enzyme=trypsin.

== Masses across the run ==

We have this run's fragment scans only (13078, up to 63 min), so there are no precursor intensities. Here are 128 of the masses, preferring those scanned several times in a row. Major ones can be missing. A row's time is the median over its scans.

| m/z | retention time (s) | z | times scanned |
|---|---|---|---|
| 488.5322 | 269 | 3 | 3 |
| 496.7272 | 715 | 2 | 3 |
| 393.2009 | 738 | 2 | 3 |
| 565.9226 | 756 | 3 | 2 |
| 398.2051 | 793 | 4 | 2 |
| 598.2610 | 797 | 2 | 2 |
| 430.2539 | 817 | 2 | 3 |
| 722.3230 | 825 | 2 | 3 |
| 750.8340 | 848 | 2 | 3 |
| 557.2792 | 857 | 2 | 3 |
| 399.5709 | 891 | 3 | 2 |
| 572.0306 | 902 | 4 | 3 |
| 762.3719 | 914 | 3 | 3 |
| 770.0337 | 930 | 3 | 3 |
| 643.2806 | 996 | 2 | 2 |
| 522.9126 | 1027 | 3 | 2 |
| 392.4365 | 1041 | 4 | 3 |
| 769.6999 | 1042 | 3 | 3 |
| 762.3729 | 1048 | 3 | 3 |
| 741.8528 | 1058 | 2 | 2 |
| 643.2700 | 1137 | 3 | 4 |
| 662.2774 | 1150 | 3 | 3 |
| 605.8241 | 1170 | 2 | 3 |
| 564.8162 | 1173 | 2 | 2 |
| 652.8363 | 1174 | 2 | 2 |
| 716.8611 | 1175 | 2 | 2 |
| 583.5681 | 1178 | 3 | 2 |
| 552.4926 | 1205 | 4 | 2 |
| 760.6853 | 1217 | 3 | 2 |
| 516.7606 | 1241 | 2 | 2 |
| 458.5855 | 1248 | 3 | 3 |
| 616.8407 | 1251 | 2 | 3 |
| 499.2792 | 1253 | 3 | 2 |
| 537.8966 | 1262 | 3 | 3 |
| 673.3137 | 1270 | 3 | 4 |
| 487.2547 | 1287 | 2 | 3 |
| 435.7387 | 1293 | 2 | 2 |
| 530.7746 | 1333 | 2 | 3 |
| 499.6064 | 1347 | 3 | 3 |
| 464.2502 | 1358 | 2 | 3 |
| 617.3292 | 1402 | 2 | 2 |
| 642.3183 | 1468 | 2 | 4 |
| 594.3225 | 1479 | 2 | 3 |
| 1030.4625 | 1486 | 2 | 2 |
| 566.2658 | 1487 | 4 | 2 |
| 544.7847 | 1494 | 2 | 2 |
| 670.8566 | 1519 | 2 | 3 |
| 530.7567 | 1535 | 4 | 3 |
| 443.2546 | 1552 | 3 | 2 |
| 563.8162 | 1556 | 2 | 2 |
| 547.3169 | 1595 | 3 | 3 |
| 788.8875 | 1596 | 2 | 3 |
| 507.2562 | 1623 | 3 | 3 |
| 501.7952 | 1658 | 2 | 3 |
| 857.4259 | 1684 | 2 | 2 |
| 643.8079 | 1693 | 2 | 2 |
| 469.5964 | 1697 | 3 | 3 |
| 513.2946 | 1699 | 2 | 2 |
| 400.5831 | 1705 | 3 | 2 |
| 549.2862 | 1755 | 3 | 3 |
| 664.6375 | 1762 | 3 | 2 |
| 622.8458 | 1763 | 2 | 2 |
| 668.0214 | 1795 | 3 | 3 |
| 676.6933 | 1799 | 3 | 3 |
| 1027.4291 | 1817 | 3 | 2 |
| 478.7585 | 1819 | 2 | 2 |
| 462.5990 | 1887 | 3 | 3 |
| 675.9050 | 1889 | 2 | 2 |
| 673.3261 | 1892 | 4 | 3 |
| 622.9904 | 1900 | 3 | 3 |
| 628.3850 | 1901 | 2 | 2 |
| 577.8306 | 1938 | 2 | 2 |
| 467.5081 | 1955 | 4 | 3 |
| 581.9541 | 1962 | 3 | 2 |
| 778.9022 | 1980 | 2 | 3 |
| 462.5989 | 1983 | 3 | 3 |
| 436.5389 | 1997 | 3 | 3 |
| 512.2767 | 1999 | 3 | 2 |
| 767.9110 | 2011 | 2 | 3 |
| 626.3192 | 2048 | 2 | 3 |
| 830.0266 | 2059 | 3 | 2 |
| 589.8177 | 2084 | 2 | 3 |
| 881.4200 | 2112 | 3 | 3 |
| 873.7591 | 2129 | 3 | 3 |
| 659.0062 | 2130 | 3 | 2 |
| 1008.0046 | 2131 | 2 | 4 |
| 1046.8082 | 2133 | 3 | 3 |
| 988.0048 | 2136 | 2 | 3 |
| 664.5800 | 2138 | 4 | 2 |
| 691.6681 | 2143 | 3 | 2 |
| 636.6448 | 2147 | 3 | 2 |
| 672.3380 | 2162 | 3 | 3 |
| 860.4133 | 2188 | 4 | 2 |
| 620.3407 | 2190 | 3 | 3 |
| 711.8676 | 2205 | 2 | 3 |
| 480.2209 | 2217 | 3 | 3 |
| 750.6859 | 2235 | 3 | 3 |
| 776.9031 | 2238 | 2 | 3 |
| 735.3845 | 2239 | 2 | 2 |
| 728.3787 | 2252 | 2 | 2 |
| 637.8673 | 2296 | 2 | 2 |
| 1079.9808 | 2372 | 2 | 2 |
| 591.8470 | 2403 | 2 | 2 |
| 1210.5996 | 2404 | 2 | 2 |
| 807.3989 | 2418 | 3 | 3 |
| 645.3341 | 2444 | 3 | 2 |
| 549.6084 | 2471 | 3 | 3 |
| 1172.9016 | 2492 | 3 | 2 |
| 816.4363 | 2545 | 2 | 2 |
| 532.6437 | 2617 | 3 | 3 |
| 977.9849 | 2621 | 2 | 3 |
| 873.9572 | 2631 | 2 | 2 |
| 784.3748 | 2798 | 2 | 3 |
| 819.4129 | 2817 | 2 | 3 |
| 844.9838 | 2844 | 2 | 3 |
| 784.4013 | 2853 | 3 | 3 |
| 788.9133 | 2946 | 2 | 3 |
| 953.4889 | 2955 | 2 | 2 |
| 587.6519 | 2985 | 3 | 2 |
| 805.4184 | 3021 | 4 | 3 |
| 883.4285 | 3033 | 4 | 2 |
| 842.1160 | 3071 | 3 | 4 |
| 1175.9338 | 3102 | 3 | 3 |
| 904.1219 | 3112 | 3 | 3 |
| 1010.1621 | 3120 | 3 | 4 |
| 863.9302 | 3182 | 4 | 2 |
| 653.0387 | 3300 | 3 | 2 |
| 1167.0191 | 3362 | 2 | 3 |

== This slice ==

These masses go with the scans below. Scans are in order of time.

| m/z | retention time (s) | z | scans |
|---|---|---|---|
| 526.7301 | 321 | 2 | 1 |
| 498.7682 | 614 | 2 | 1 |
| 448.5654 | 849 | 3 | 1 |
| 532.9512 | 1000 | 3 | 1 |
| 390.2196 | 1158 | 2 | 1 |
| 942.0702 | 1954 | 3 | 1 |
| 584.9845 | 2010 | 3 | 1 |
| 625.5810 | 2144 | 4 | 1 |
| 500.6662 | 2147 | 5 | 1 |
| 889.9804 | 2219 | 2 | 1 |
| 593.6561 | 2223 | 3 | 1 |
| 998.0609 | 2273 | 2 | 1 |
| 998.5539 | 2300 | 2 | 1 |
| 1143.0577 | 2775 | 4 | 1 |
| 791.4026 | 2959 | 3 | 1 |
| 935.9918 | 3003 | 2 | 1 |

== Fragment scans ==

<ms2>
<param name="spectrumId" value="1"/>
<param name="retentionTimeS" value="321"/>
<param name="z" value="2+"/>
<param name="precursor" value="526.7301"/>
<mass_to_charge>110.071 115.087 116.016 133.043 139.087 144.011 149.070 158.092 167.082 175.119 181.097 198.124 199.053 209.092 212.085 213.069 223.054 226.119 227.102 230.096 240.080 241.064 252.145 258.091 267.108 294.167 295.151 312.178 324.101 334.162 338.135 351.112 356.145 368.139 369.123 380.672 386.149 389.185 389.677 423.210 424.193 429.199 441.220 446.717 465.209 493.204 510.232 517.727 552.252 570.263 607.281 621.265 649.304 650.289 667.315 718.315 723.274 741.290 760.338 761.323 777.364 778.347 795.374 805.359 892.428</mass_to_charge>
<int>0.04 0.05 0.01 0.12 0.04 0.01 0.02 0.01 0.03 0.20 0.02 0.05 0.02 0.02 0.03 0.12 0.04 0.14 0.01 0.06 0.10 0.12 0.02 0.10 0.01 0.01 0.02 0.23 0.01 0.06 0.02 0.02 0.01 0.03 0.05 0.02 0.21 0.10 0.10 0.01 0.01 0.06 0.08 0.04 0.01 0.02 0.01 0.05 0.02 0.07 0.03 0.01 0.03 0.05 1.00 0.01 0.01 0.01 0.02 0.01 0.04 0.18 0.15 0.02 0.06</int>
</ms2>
Ion assignments: 110.07 (imm H), 133.04 (a1), 158.09 (y1-NH3), 175.12 (y1), 198.12 (int(PQ-CO)), 209.09 (int(PE-H2O)), 226.12 (int(PQ)), 227.10 (int(PE)), 230.10 (a2), 240.08 (b2-H2O), 258.09 (b2), 267.11 (int(EH)), 294.17 (y2-H2O), 295.15 (y2-NH3), 312.18 (y2), 334.16 (y5(2+)), 338.14 (int(PEE-H2O)), 356.15 (int(PEE)), 368.14 (b3-H2O), 369.12 (b3-NH3), 386.15 (b3), 389.19 (y6-H2O(2+)), 389.68 (y6-NH3(2+)), 423.21 (y3-H2O), 424.19 (y3-NH3), 441.22 (y3), 446.72 (y7(2+)), 493.20 (int(PEEH)), 517.73 (p-H2O(2+)), 552.25 (y4-H2O), 570.26 (y4), 649.30 (y5-H2O), 650.29 (y5-NH3), 667.32 (y5), 718.32 (int(PQPEEH)), 723.27 (b6-H2O), 741.29 (b6), 777.36 (y6-H2O), 778.35 (y6-NH3), 795.37 (y6), 892.43 (y7)
Call: C(cam)PQPEEHR
Est. probability: 99%

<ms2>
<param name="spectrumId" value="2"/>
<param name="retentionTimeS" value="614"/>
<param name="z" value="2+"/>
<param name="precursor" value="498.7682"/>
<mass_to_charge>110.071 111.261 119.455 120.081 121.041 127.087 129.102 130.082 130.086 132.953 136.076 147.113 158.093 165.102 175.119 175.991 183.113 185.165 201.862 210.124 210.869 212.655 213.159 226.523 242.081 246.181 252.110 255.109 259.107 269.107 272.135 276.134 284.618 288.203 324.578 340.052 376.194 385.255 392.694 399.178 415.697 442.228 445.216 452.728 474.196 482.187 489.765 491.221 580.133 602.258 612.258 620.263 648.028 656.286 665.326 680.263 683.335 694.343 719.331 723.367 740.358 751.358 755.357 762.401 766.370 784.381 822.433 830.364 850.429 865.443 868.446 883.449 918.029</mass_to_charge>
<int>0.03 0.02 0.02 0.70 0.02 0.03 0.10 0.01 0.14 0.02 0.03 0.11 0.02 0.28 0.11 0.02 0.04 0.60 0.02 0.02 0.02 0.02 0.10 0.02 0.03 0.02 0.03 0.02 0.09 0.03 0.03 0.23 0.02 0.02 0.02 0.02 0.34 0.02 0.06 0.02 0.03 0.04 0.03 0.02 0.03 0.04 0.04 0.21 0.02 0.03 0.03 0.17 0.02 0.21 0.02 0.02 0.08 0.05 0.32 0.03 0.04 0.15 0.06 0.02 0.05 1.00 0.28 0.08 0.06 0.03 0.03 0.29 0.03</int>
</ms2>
Ion assignments: 129.10 (y1-H2O), 130.09 (y1-NH3), 147.11 (y1), 185.17 (a2), 213.16 (b2), 246.18 (y2), 392.69 (y7(2+)), 442.23 (y8(2+)), 482.19 (int(TQTE(na))), 489.77 (p-H2O(2+)), 665.33 (y6-H2O), 683.34 (y6), 694.34 (b6), 723.37 (a7), 751.36 (b7), 766.37 (y7-H2O), 784.38 (y7), 822.43 (a8), 850.43 (b8), 865.44 (y8-H2O), 883.45 (y8)
Call: LVTQTEGVK plus a sodium ion in place of a proton (+21.982 Da), site not determined
Est. probability: 90%

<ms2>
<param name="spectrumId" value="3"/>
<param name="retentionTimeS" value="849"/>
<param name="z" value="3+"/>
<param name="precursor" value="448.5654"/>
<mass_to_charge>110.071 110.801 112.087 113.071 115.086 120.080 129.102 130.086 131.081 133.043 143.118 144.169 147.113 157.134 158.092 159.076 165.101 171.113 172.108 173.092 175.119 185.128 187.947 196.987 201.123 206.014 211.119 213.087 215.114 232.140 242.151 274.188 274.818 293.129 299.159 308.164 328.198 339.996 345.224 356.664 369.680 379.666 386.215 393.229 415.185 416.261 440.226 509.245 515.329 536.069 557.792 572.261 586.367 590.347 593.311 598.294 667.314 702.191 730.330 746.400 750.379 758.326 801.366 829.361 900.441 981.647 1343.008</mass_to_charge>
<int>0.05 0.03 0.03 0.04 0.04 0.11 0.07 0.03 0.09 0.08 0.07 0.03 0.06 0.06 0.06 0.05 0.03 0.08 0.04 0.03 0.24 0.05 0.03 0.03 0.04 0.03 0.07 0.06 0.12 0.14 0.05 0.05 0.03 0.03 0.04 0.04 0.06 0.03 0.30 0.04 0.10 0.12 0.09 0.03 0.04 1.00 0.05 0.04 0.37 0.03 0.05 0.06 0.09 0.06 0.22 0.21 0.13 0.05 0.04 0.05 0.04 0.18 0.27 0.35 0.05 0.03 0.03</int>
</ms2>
Ion assignments: 112.09 (imm R-NH3), 131.08 (a2), 133.04 (imm C(cam)), 143.12 (int(AV-CO)), 157.13 (int(AI-CO)), 158.09 (y1-NH3), 159.08 (b2), 171.11 (int(AV)), 173.09 (int(TA)), 175.12 (y1), 185.13 (int(AI)), 213.09 (int(PD)), 215.11 (y2-NH3), 232.14 (y2), 242.15 (int(AVA)), 328.20 (y3-NH3), 345.22 (y3), 379.67 (b7(2+)), 386.22 (b4), 415.19 (b8(2+)), 416.26 (y4), 440.23 (int(ARPD)), 515.33 (y5), 557.79 (y10(2+)), 586.37 (y6), 593.31 (y11(2+)), 598.29 (b6), 730.33 (a7), 746.40 (y7), 758.33 (b7), 801.37 (a8), 829.36 (b8)
Call: GTARPDC(cam)AVAIGR
Est. probability: 99%

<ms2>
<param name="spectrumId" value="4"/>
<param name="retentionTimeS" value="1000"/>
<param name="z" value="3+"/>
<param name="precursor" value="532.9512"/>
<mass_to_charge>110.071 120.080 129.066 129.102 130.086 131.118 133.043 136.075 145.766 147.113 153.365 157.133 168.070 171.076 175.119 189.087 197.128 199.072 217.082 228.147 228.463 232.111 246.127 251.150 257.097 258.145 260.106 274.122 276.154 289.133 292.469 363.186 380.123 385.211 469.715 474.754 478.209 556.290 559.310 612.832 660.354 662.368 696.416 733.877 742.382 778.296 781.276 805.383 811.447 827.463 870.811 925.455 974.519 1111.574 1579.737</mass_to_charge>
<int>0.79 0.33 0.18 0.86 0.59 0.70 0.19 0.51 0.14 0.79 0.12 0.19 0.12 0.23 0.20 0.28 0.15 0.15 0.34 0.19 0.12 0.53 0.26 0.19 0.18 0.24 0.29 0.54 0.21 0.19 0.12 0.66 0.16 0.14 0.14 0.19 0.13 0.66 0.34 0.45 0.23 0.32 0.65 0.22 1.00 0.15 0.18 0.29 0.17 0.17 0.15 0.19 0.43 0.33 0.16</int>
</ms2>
Ion assignments: 110.07 (imm H), 129.10 (y1-H2O), 130.09 (y1-NH3), 133.04 (imm C(cam)), 147.11 (y1), 189.09 (int(SE-CO)), 197.13 (int(PV)), 199.07 (int(SE-H2O)), 217.08 (int(SE)), 232.11 (int(C(cam)V-CO)), 246.13 (a2), 251.15 (int(LH)), 258.15 (y2-H2O), 260.11 (int(C(cam)V)), 274.12 (b2), 276.15 (y2), 363.19 (y3), 385.21 (int(TPVS)), 556.29 (y9(2+)), 559.31 (y5), 612.83 (y10(2+)), 660.35 (y6), 662.37 (y11(2+)), 733.88 (y12-NH3(2+)), 742.38 (y12(2+)), 827.46 (y7-H2O), 974.52 (y8), 1111.57 (y9)
Call: LC(cam)VLHEK(cam)TPVSEK
Est. probability: 55%
Not ruled out: LC(cam)VLHE(cam)KTPVSEK (20%); none of these (25%)
The site of the modification is ambiguous.

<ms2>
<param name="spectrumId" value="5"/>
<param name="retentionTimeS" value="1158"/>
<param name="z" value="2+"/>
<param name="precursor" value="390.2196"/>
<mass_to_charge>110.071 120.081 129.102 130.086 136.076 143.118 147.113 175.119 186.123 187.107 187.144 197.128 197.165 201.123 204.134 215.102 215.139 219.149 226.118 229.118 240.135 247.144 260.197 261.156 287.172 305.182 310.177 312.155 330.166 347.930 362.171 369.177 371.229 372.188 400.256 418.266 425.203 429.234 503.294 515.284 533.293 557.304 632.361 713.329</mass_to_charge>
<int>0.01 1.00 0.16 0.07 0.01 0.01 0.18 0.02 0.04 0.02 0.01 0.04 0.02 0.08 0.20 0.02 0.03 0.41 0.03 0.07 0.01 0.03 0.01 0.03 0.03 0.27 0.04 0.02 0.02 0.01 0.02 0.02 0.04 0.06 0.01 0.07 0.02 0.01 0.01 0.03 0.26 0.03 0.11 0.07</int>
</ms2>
Ion assignments: 120.08 (imm F), 129.10 (y1-H2O), 130.09 (y1-NH3), 147.11 (y1), 186.12 (y2-H2O), 187.11 (y2-NH3), 187.14 (int(LT-CO)), 197.13 (int(LT-H2O)), 201.12 (y4-NH3(2+)), 204.13 (y2), 215.10 (int(VD)), 215.14 (int(LT)), 219.15 (a2), 229.12 (int(DL)), 247.14 (b2), 287.17 (y3-H2O), 305.18 (y3), 312.16 (int(DLT-H2O)), 330.17 (int(DLT)), 362.17 (b3), 400.26 (y4-H2O), 418.27 (y4), 429.23 (int(VDLT)), 515.28 (y5-H2O), 533.29 (y5), 632.36 (y6)
Call: FVDLTGK
Est. probability: 99%

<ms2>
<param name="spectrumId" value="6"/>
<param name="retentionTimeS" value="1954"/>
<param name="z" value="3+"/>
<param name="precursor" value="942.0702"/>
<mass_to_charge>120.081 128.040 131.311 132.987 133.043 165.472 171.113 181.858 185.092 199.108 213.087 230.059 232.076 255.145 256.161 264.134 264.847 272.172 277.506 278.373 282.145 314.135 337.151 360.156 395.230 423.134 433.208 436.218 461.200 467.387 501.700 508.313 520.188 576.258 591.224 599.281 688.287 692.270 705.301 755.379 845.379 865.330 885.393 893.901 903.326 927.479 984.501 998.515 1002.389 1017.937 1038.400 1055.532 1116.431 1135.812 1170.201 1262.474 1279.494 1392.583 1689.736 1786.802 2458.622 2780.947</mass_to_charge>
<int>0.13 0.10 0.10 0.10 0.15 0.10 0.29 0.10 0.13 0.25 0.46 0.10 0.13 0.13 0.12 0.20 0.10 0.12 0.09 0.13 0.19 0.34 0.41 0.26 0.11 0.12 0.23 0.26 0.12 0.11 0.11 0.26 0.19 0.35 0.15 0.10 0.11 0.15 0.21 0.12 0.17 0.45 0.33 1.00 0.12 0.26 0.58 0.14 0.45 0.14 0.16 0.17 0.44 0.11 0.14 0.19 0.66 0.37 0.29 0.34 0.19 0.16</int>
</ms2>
Ion assignments: 120.08 (imm F), 133.04 (imm C(cam)), 171.11 (a2), 185.09 (int(PS)), 199.11 (b2), 213.09 (int(PD)), 232.08 (int(C(cam)A)), 255.15 (y2-NH3), 264.13 (int(PPS-H2O)), 272.17 (y2), 282.15 (int(PPS)), 314.14 (b3), 360.16 (int(PDF)), 395.23 (int(PPSL)), 423.13 (int(DFC(cam))), 433.21 (a4), 461.20 (b4), 501.70 (y8(2+)), 508.31 (int(PPSLI)), 520.19 (int(PDFC(cam))), 576.26 (y5), 591.22 (int(PDFC(cam)A)), 688.29 (y11-NH3(2+)), 692.27 (b6), 705.30 (y6), 845.38 (y14(2+)), 865.33 (y7), 885.39 (y15-NH3(2+)), 893.90 (y15(2+)), 1002.39 (y8), 1038.40 (b9), 1116.43 (y9), 1262.47 (y10-NH3), 1279.49 (y10), 1392.58 (y11), 1689.74 (y14), 1786.80 (y15)
Call: TPDFC(cam)AVSC(cam)PPSLIYNHC(cam)ESGC(cam)PR
Est. probability: 99%

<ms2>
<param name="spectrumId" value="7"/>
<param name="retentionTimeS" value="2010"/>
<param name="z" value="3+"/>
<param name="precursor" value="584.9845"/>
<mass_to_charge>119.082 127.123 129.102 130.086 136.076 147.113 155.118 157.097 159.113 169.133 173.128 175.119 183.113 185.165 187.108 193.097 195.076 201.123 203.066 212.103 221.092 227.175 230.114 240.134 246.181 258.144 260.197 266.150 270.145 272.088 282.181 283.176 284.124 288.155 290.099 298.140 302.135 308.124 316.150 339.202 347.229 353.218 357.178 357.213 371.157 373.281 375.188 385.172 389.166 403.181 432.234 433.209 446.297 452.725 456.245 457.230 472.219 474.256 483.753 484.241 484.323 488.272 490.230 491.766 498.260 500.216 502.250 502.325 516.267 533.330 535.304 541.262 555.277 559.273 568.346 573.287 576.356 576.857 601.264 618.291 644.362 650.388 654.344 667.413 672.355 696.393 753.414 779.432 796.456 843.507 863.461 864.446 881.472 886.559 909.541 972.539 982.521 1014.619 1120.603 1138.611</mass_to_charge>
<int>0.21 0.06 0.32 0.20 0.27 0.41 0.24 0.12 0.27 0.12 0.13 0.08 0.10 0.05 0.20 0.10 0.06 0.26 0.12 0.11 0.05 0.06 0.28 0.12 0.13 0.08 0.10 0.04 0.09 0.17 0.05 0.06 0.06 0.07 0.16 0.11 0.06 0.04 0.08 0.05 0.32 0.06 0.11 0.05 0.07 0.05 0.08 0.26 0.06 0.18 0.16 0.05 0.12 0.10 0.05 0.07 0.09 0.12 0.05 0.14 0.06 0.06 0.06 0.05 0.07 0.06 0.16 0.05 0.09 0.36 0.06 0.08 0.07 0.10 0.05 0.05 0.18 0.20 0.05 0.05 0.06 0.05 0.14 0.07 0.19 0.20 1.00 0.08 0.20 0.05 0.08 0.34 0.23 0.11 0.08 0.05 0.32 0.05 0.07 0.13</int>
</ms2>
Ion assignments: 129.10 (y1-H2O), 130.09 (y1-NH3), 136.08 (imm Y), 147.11 (y1), 157.10 (int(GV)), 159.11 (a2), 173.13 (int(SL-CO)), 183.11 (int(SL-H2O)), 187.11 (b2), 193.10 (int(GY-CO)), 201.12 (int(SL)), 203.07 (int(SD)), 212.10 (int(TQ-H2O)), 221.09 (int(GY)), 227.18 (int(LI)), 230.11 (int(TQ)), 240.13 (int(GVT-H2O)), 246.18 (y2), 258.14 (int(GVT)), 270.15 (int(SVT-H2O)), 272.09 (int(SDS-H2O)), 284.12 (b3-H2O), 288.16 (int(SVT)), 290.10 (int(SDS)), 298.14 (int(DSL-H2O)), 302.14 (b3), 308.12 (int(GYS)), 316.15 (int(DSL)), 347.23 (y3), 371.16 (b4-H2O), 389.17 (b4), 403.18 (int(SDSL)), 432.23 (y8-H2O(2+)), 446.30 (y4), 474.26 (a5), 484.24 (b5-H2O), 491.77 (y9(2+)), 502.25 (b5), 533.33 (y5), 644.36 (a7), 654.34 (b7-H2O), 672.36 (b7), 696.39 (y6), 753.41 (y7), 863.46 (y8-H2O), 864.45 (y8-NH3), 881.47 (y8), 982.52 (y9), 1120.60 (y11-H2O), 1138.61 (y11)
Call: VSDSLIGVTQGYSVTVK
Est. probability: 99%

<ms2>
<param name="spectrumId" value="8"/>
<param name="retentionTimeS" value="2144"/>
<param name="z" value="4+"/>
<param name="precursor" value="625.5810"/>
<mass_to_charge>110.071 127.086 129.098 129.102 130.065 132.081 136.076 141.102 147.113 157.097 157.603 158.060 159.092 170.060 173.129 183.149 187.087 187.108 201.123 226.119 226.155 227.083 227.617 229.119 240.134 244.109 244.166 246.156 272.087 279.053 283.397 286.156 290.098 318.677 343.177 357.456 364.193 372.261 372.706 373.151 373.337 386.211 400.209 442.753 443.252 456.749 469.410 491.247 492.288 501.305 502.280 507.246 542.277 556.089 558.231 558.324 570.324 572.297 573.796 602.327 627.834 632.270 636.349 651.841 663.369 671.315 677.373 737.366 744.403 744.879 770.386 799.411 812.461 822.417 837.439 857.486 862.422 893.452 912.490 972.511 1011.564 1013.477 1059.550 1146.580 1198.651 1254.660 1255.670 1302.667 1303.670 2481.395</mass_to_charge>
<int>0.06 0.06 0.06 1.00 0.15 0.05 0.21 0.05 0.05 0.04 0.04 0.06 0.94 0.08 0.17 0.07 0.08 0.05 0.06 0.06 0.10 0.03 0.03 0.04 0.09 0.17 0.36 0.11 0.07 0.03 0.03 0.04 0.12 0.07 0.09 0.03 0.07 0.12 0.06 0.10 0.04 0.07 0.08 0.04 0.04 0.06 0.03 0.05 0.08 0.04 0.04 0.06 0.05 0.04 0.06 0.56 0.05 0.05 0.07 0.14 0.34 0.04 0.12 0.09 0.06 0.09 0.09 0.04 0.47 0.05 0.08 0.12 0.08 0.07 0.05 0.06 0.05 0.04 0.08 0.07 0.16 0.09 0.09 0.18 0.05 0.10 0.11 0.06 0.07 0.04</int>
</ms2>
Ion assignments: 110.07 (imm H), 129.10 (y1-H2O), 136.08 (imm Y), 147.11 (y1), 157.10 (int(GV)), 159.09 (imm W), 187.11 (int(VS)), 201.12 (int(DL-CO)), 226.16 (y2-H2O), 229.12 (int(DL)), 244.11 (int(WG)), 244.17 (y2), 272.09 (int(SSD-H2O)), 286.16 (int(VW)), 290.10 (int(SSD)), 318.68 (b6(2+)), 343.18 (int(VWG)), 364.19 (y6-NH3(2+)), 372.26 (y3), 372.71 (y6(2+)), 373.15 (int(WGE)), 400.21 (b7(2+)), 456.75 (b8(2+)), 501.31 (y4), 558.32 (y5), 573.80 (y10(2+)), 627.83 (b11(2+)), 636.35 (b6), 651.84 (y12(2+)), 677.37 (b12(2+)), 744.40 (y6), 744.88 (y13(2+)), 799.41 (b7), 857.49 (y7), 912.49 (b8), 972.51 (y8), 1011.56 (b9), 1059.55 (y9), 1146.58 (y10), 1254.66 (b11), 1255.67 (b11 isotope), 1302.67 (y12), 1303.67 (y12 isotope)
Call: LKEGAHYLVWGVSSDLWGEKPK
Est. probability: 99%

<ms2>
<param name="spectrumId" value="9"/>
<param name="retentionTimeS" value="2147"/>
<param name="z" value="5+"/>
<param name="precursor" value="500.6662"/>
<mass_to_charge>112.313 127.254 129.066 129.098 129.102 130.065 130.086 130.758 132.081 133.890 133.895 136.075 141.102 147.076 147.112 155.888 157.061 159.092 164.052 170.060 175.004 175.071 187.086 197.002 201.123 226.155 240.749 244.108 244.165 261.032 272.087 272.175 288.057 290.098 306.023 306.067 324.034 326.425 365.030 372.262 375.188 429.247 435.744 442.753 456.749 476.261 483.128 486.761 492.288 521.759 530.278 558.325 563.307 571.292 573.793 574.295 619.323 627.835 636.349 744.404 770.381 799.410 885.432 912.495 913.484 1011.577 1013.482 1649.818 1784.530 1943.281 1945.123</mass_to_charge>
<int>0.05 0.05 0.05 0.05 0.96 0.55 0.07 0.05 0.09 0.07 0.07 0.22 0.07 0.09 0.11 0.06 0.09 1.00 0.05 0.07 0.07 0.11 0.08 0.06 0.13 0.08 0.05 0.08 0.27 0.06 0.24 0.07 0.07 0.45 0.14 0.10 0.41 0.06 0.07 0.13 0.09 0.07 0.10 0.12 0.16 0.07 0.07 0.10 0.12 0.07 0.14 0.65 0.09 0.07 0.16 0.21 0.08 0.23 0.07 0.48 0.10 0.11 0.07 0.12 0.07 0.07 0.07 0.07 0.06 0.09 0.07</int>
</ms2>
The same neutral mass as scan 8, in a different charge state and at about the same time. Recurring here: scan 8's b8(2+), b11(2+), y1, y2, y3, y5, y6 and y10(2+).
Ion assignments: 129.07 (int(GA)), 129.10 (y1-H2O), 130.09 (y1-NH3), 136.08 (imm Y), 147.08 (int(SS-CO)), 147.11 (y1), 157.06 (int(SS-H2O)), 159.09 (imm W), 175.07 (int(SS)), 226.16 (y2-H2O), 244.11 (int(WG)), 244.17 (y2), 272.09 (int(SSD-H2O)), 290.10 (int(SSD)), 372.26 (y3), 429.25 (y7(2+)), 456.75 (b8(2+)), 486.76 (y8(2+)), 521.76 (y9-NH3(2+)), 530.28 (y9(2+)), 558.33 (y5), 573.79 (y10(2+)), 574.30 (y10(2+) isotope), 619.32 (b6-NH3), 627.84 (b11(2+)), 636.35 (b6), 744.40 (y6), 799.41 (b7), 912.50 (b8)
Call: LKEGAHYLVWGVSSDLWGEKPK
Est. probability: 99%

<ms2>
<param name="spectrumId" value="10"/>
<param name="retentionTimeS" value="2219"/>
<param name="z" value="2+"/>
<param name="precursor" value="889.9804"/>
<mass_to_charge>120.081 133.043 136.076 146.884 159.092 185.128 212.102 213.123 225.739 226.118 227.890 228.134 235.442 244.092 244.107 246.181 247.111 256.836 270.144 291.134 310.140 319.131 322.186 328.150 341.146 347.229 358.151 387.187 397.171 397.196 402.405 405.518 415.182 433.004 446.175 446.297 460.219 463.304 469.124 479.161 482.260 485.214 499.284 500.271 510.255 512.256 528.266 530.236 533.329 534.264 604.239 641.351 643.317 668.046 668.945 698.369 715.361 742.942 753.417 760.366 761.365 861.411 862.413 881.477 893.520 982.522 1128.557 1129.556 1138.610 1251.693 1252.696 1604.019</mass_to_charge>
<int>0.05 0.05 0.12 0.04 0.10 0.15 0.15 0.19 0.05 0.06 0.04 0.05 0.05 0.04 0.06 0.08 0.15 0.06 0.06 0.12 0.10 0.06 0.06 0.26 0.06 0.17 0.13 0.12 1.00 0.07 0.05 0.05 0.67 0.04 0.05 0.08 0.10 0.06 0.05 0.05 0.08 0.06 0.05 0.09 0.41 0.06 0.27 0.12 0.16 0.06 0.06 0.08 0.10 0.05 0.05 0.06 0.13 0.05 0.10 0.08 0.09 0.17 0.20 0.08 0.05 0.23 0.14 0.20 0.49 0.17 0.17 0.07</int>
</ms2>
Relative to scan 7, this peptide measures about 26.01 Da heavier. Shared peaks include scan 7's y2, y3, y4, y5, y7, y8, y9 and y11. Moved by the same mass: scan 7's b2 to 213.12, b3 to 328.15, b4 to 415.18, b5 to 528.27, b7 to 698.37.
Ion assignments: 136.08 (imm Y), 185.13 (a2), 213.12 (b2), 246.18 (y2), 310.14 (b3-H2O), 328.15 (b3), 347.23 (y3), 387.19 (a4), 397.17 (b4-H2O), 415.18 (b4), 446.30 (y4), 500.27 (a5), 510.26 (b5-H2O), 528.27 (b5), 533.33 (y5), 641.35 (b6), 698.37 (b7), 753.42 (y7), 881.48 (y8), 982.52 (y9), 1138.61 (y11), 1251.69 (y12), 1252.70 (y12 isotope)
Call: (+26)-VSDSLIGVTQGYSVTVK
Est. probability: 90%

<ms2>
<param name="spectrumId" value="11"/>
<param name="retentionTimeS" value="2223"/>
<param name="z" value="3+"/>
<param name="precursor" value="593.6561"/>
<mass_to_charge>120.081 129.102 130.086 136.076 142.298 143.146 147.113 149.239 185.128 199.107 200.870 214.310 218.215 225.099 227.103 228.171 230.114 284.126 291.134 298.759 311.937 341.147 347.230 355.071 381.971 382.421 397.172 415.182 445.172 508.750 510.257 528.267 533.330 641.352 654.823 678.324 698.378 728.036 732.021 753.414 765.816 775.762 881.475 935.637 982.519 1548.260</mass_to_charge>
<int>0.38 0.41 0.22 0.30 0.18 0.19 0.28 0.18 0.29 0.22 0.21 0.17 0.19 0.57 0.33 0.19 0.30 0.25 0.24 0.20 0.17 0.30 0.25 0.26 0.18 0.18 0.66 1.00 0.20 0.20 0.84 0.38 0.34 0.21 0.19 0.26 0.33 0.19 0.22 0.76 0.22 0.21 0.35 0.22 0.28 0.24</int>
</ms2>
The same neutral mass as scan 10, in a different charge state and at about the same time. The peaks in common include that scan's b5, b6, b7, y3, y5, y7, y8 and y9.
Ion assignments: 129.10 (y1-H2O), 130.09 (y1-NH3), 136.08 (imm Y), 147.11 (y1), 185.13 (a2), 228.17 (y2-H2O), 230.11 (int(TQ)), 347.23 (y3), 397.17 (b4-H2O), 415.18 (b4), 510.26 (b5-H2O), 528.27 (b5), 533.33 (y5), 641.35 (b6), 698.38 (b7), 753.41 (y7), 881.48 (y8), 982.52 (y9)
Call: (+26)-VSDSLIGVTQGYSVTVK
Est. probability: 90%

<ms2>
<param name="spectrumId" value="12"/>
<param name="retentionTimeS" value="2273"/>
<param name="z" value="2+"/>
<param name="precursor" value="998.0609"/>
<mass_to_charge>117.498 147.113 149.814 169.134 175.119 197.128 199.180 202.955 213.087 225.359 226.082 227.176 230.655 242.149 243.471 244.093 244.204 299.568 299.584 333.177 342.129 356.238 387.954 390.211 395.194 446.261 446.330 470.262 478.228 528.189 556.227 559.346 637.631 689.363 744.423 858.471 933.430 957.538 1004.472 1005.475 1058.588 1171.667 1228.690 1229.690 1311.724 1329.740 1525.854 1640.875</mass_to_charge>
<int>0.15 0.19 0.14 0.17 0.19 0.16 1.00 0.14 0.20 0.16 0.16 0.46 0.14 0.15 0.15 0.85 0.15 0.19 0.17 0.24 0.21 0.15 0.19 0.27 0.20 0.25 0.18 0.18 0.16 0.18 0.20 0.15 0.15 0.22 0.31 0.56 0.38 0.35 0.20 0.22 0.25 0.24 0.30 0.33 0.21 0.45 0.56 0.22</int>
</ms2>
Ion assignments: 147.11 (y1), 169.13 (int(PV-CO)), 197.13 (int(PV)), 199.18 (a2), 213.09 (int(DP)), 227.18 (b2), 242.15 (int(IQ)), 244.09 (int(QD)), 333.18 (y3), 446.26 (y4), 470.26 (b4), 559.35 (y5), 744.42 (y7), 858.47 (y8), 957.54 (y9), 1058.59 (y10), 1171.67 (y11), 1228.69 (y12), 1229.69 (y12 isotope), 1311.72 (y13-H2O), 1329.74 (y13), 1525.85 (y15), 1640.88 (y16)
Call: LIQDPVTGLTVNGQIIGEK
Est. probability: 99%

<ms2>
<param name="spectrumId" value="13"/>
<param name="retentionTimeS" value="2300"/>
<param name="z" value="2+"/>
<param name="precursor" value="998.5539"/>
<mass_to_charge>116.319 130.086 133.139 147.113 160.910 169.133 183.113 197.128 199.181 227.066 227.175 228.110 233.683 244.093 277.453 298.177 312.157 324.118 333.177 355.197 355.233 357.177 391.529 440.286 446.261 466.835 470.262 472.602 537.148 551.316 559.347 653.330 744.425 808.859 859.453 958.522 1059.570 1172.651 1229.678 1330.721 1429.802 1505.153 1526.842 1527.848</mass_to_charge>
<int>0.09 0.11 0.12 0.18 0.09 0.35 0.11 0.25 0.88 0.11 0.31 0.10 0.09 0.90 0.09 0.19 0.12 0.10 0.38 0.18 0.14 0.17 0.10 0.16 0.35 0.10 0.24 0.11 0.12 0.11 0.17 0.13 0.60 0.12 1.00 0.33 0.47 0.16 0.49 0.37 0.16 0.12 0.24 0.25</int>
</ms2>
Against scan 12, the neutral mass is about 0.99 Da heavier. The peaks in common include scan 12's b2, b4, y1, y3, y4, y5 and y7. Shifted by that mass: scan 12's y8 to 859.45, y9 to 958.52, y10 to 1059.57, y11 to 1172.65, y12 to 1229.68.
Ion assignments: 130.09 (y1-NH3), 147.11 (y1), 169.13 (int(PV-CO)), 197.13 (int(PV)), 199.18 (a2), 227.18 (b2), 244.09 (int(QD)), 298.18 (int(PVT)), 312.16 (int(DPV)), 333.18 (y3), 355.20 (int(PVTG)), 355.23 (b3), 357.18 (int(IQD)), 446.26 (y4), 470.26 (b4), 559.35 (y5), 744.43 (y7), 859.45 (y8), 958.52 (y9), 1059.57 (y10), 1172.65 (y11), 1229.68 (y12), 1330.72 (y13), 1429.80 (y14), 1526.84 (y15), 1527.85 (y15 isotope)
Call: LIQDPVTGLTVN(deam)GQIIGEK
Est. probability: 99%

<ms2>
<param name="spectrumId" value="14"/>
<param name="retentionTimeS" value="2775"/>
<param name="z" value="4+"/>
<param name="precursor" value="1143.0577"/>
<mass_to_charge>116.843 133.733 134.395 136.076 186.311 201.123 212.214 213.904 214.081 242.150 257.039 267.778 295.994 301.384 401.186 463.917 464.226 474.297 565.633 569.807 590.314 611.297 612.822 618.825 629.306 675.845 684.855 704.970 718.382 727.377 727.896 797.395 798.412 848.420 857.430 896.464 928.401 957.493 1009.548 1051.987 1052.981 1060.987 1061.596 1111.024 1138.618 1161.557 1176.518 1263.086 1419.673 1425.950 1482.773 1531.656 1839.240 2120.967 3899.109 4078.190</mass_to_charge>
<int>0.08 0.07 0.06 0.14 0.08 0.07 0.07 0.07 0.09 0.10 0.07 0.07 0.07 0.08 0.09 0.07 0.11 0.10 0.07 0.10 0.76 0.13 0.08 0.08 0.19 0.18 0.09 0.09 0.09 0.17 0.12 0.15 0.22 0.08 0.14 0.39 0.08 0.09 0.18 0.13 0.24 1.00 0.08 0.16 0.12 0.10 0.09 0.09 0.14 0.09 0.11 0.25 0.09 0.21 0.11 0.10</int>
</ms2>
Ion assignments: none
Call: none found

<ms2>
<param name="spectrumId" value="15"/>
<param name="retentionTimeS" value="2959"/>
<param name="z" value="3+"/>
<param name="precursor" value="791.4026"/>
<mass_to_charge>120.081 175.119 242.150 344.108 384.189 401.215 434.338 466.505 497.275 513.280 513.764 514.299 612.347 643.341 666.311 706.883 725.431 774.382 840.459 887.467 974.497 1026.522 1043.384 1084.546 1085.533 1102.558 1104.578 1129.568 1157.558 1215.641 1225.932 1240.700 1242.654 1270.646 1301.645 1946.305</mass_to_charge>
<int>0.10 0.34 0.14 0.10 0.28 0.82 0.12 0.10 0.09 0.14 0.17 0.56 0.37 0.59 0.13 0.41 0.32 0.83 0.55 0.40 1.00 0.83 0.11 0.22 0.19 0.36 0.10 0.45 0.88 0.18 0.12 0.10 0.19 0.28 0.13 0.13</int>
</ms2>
Ion assignments: 175.12 (y1), 242.15 (int(LQ)), 384.19 (y3-NH3), 401.22 (y3), 497.28 (y4-NH3), 513.28 (b4), 513.76 (b9(2+)), 514.30 (y4), 612.35 (b5), 643.34 (y5), 725.43 (b6), 774.38 (y6), 840.46 (b7), 887.47 (y7), 974.50 (y8), 1026.52 (b9), 1084.55 (y9-H2O), 1085.53 (y9-NH3), 1102.56 (y9), 1129.57 (a10), 1157.56 (b10), 1215.64 (y10), 1242.65 (a11), 1270.65 (b11)
Call: RENIVLDEGMLQSLMELPER
Est. probability: 99%

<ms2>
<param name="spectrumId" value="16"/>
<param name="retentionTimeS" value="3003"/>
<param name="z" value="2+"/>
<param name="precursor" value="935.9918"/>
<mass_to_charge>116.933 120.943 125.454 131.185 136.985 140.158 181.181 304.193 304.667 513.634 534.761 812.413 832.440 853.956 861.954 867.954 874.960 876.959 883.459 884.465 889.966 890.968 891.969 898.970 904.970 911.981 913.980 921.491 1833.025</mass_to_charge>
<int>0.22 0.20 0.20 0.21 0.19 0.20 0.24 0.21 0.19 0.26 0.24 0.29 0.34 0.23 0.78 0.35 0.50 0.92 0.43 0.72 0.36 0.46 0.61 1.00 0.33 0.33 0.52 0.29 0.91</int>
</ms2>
Ion assignments: none
Call: no confident match

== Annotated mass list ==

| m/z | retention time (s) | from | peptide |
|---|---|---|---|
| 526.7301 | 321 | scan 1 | C(cam)PQPEEHR |
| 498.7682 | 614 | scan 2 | LVTQTEGVK + a sodium ion in place of a proton (+21.982 Da) (site open) |
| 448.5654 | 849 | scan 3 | GTARPDC(cam)AVAIGR |
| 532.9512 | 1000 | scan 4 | LC(cam)VLHEK(cam)TPVSEK (uncertain) |
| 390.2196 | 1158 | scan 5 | FVDLTGK |
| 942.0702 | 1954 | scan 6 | TPDFC(cam)AVSC(cam)PPSLIYNHC(cam)ESGC(cam)PR |
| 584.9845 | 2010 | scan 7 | VSDSLIGVTQGYSVTVK |
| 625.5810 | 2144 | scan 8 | LKEGAHYLVWGVSSDLWGEKPK |
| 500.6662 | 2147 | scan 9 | LKEGAHYLVWGVSSDLWGEKPK |
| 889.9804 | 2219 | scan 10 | (+26)-VSDSLIGVTQGYSVTVK |
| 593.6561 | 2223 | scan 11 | (+26)-VSDSLIGVTQGYSVTVK |
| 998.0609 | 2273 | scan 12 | LIQDPVTGLTVNGQIIGEK |
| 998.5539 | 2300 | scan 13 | LIQDPVTGLTVN(deam)GQIIGEK |
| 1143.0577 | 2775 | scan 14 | no label |
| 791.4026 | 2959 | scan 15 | RENIVLDEGMLQSLMELPER |
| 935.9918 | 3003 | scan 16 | no label |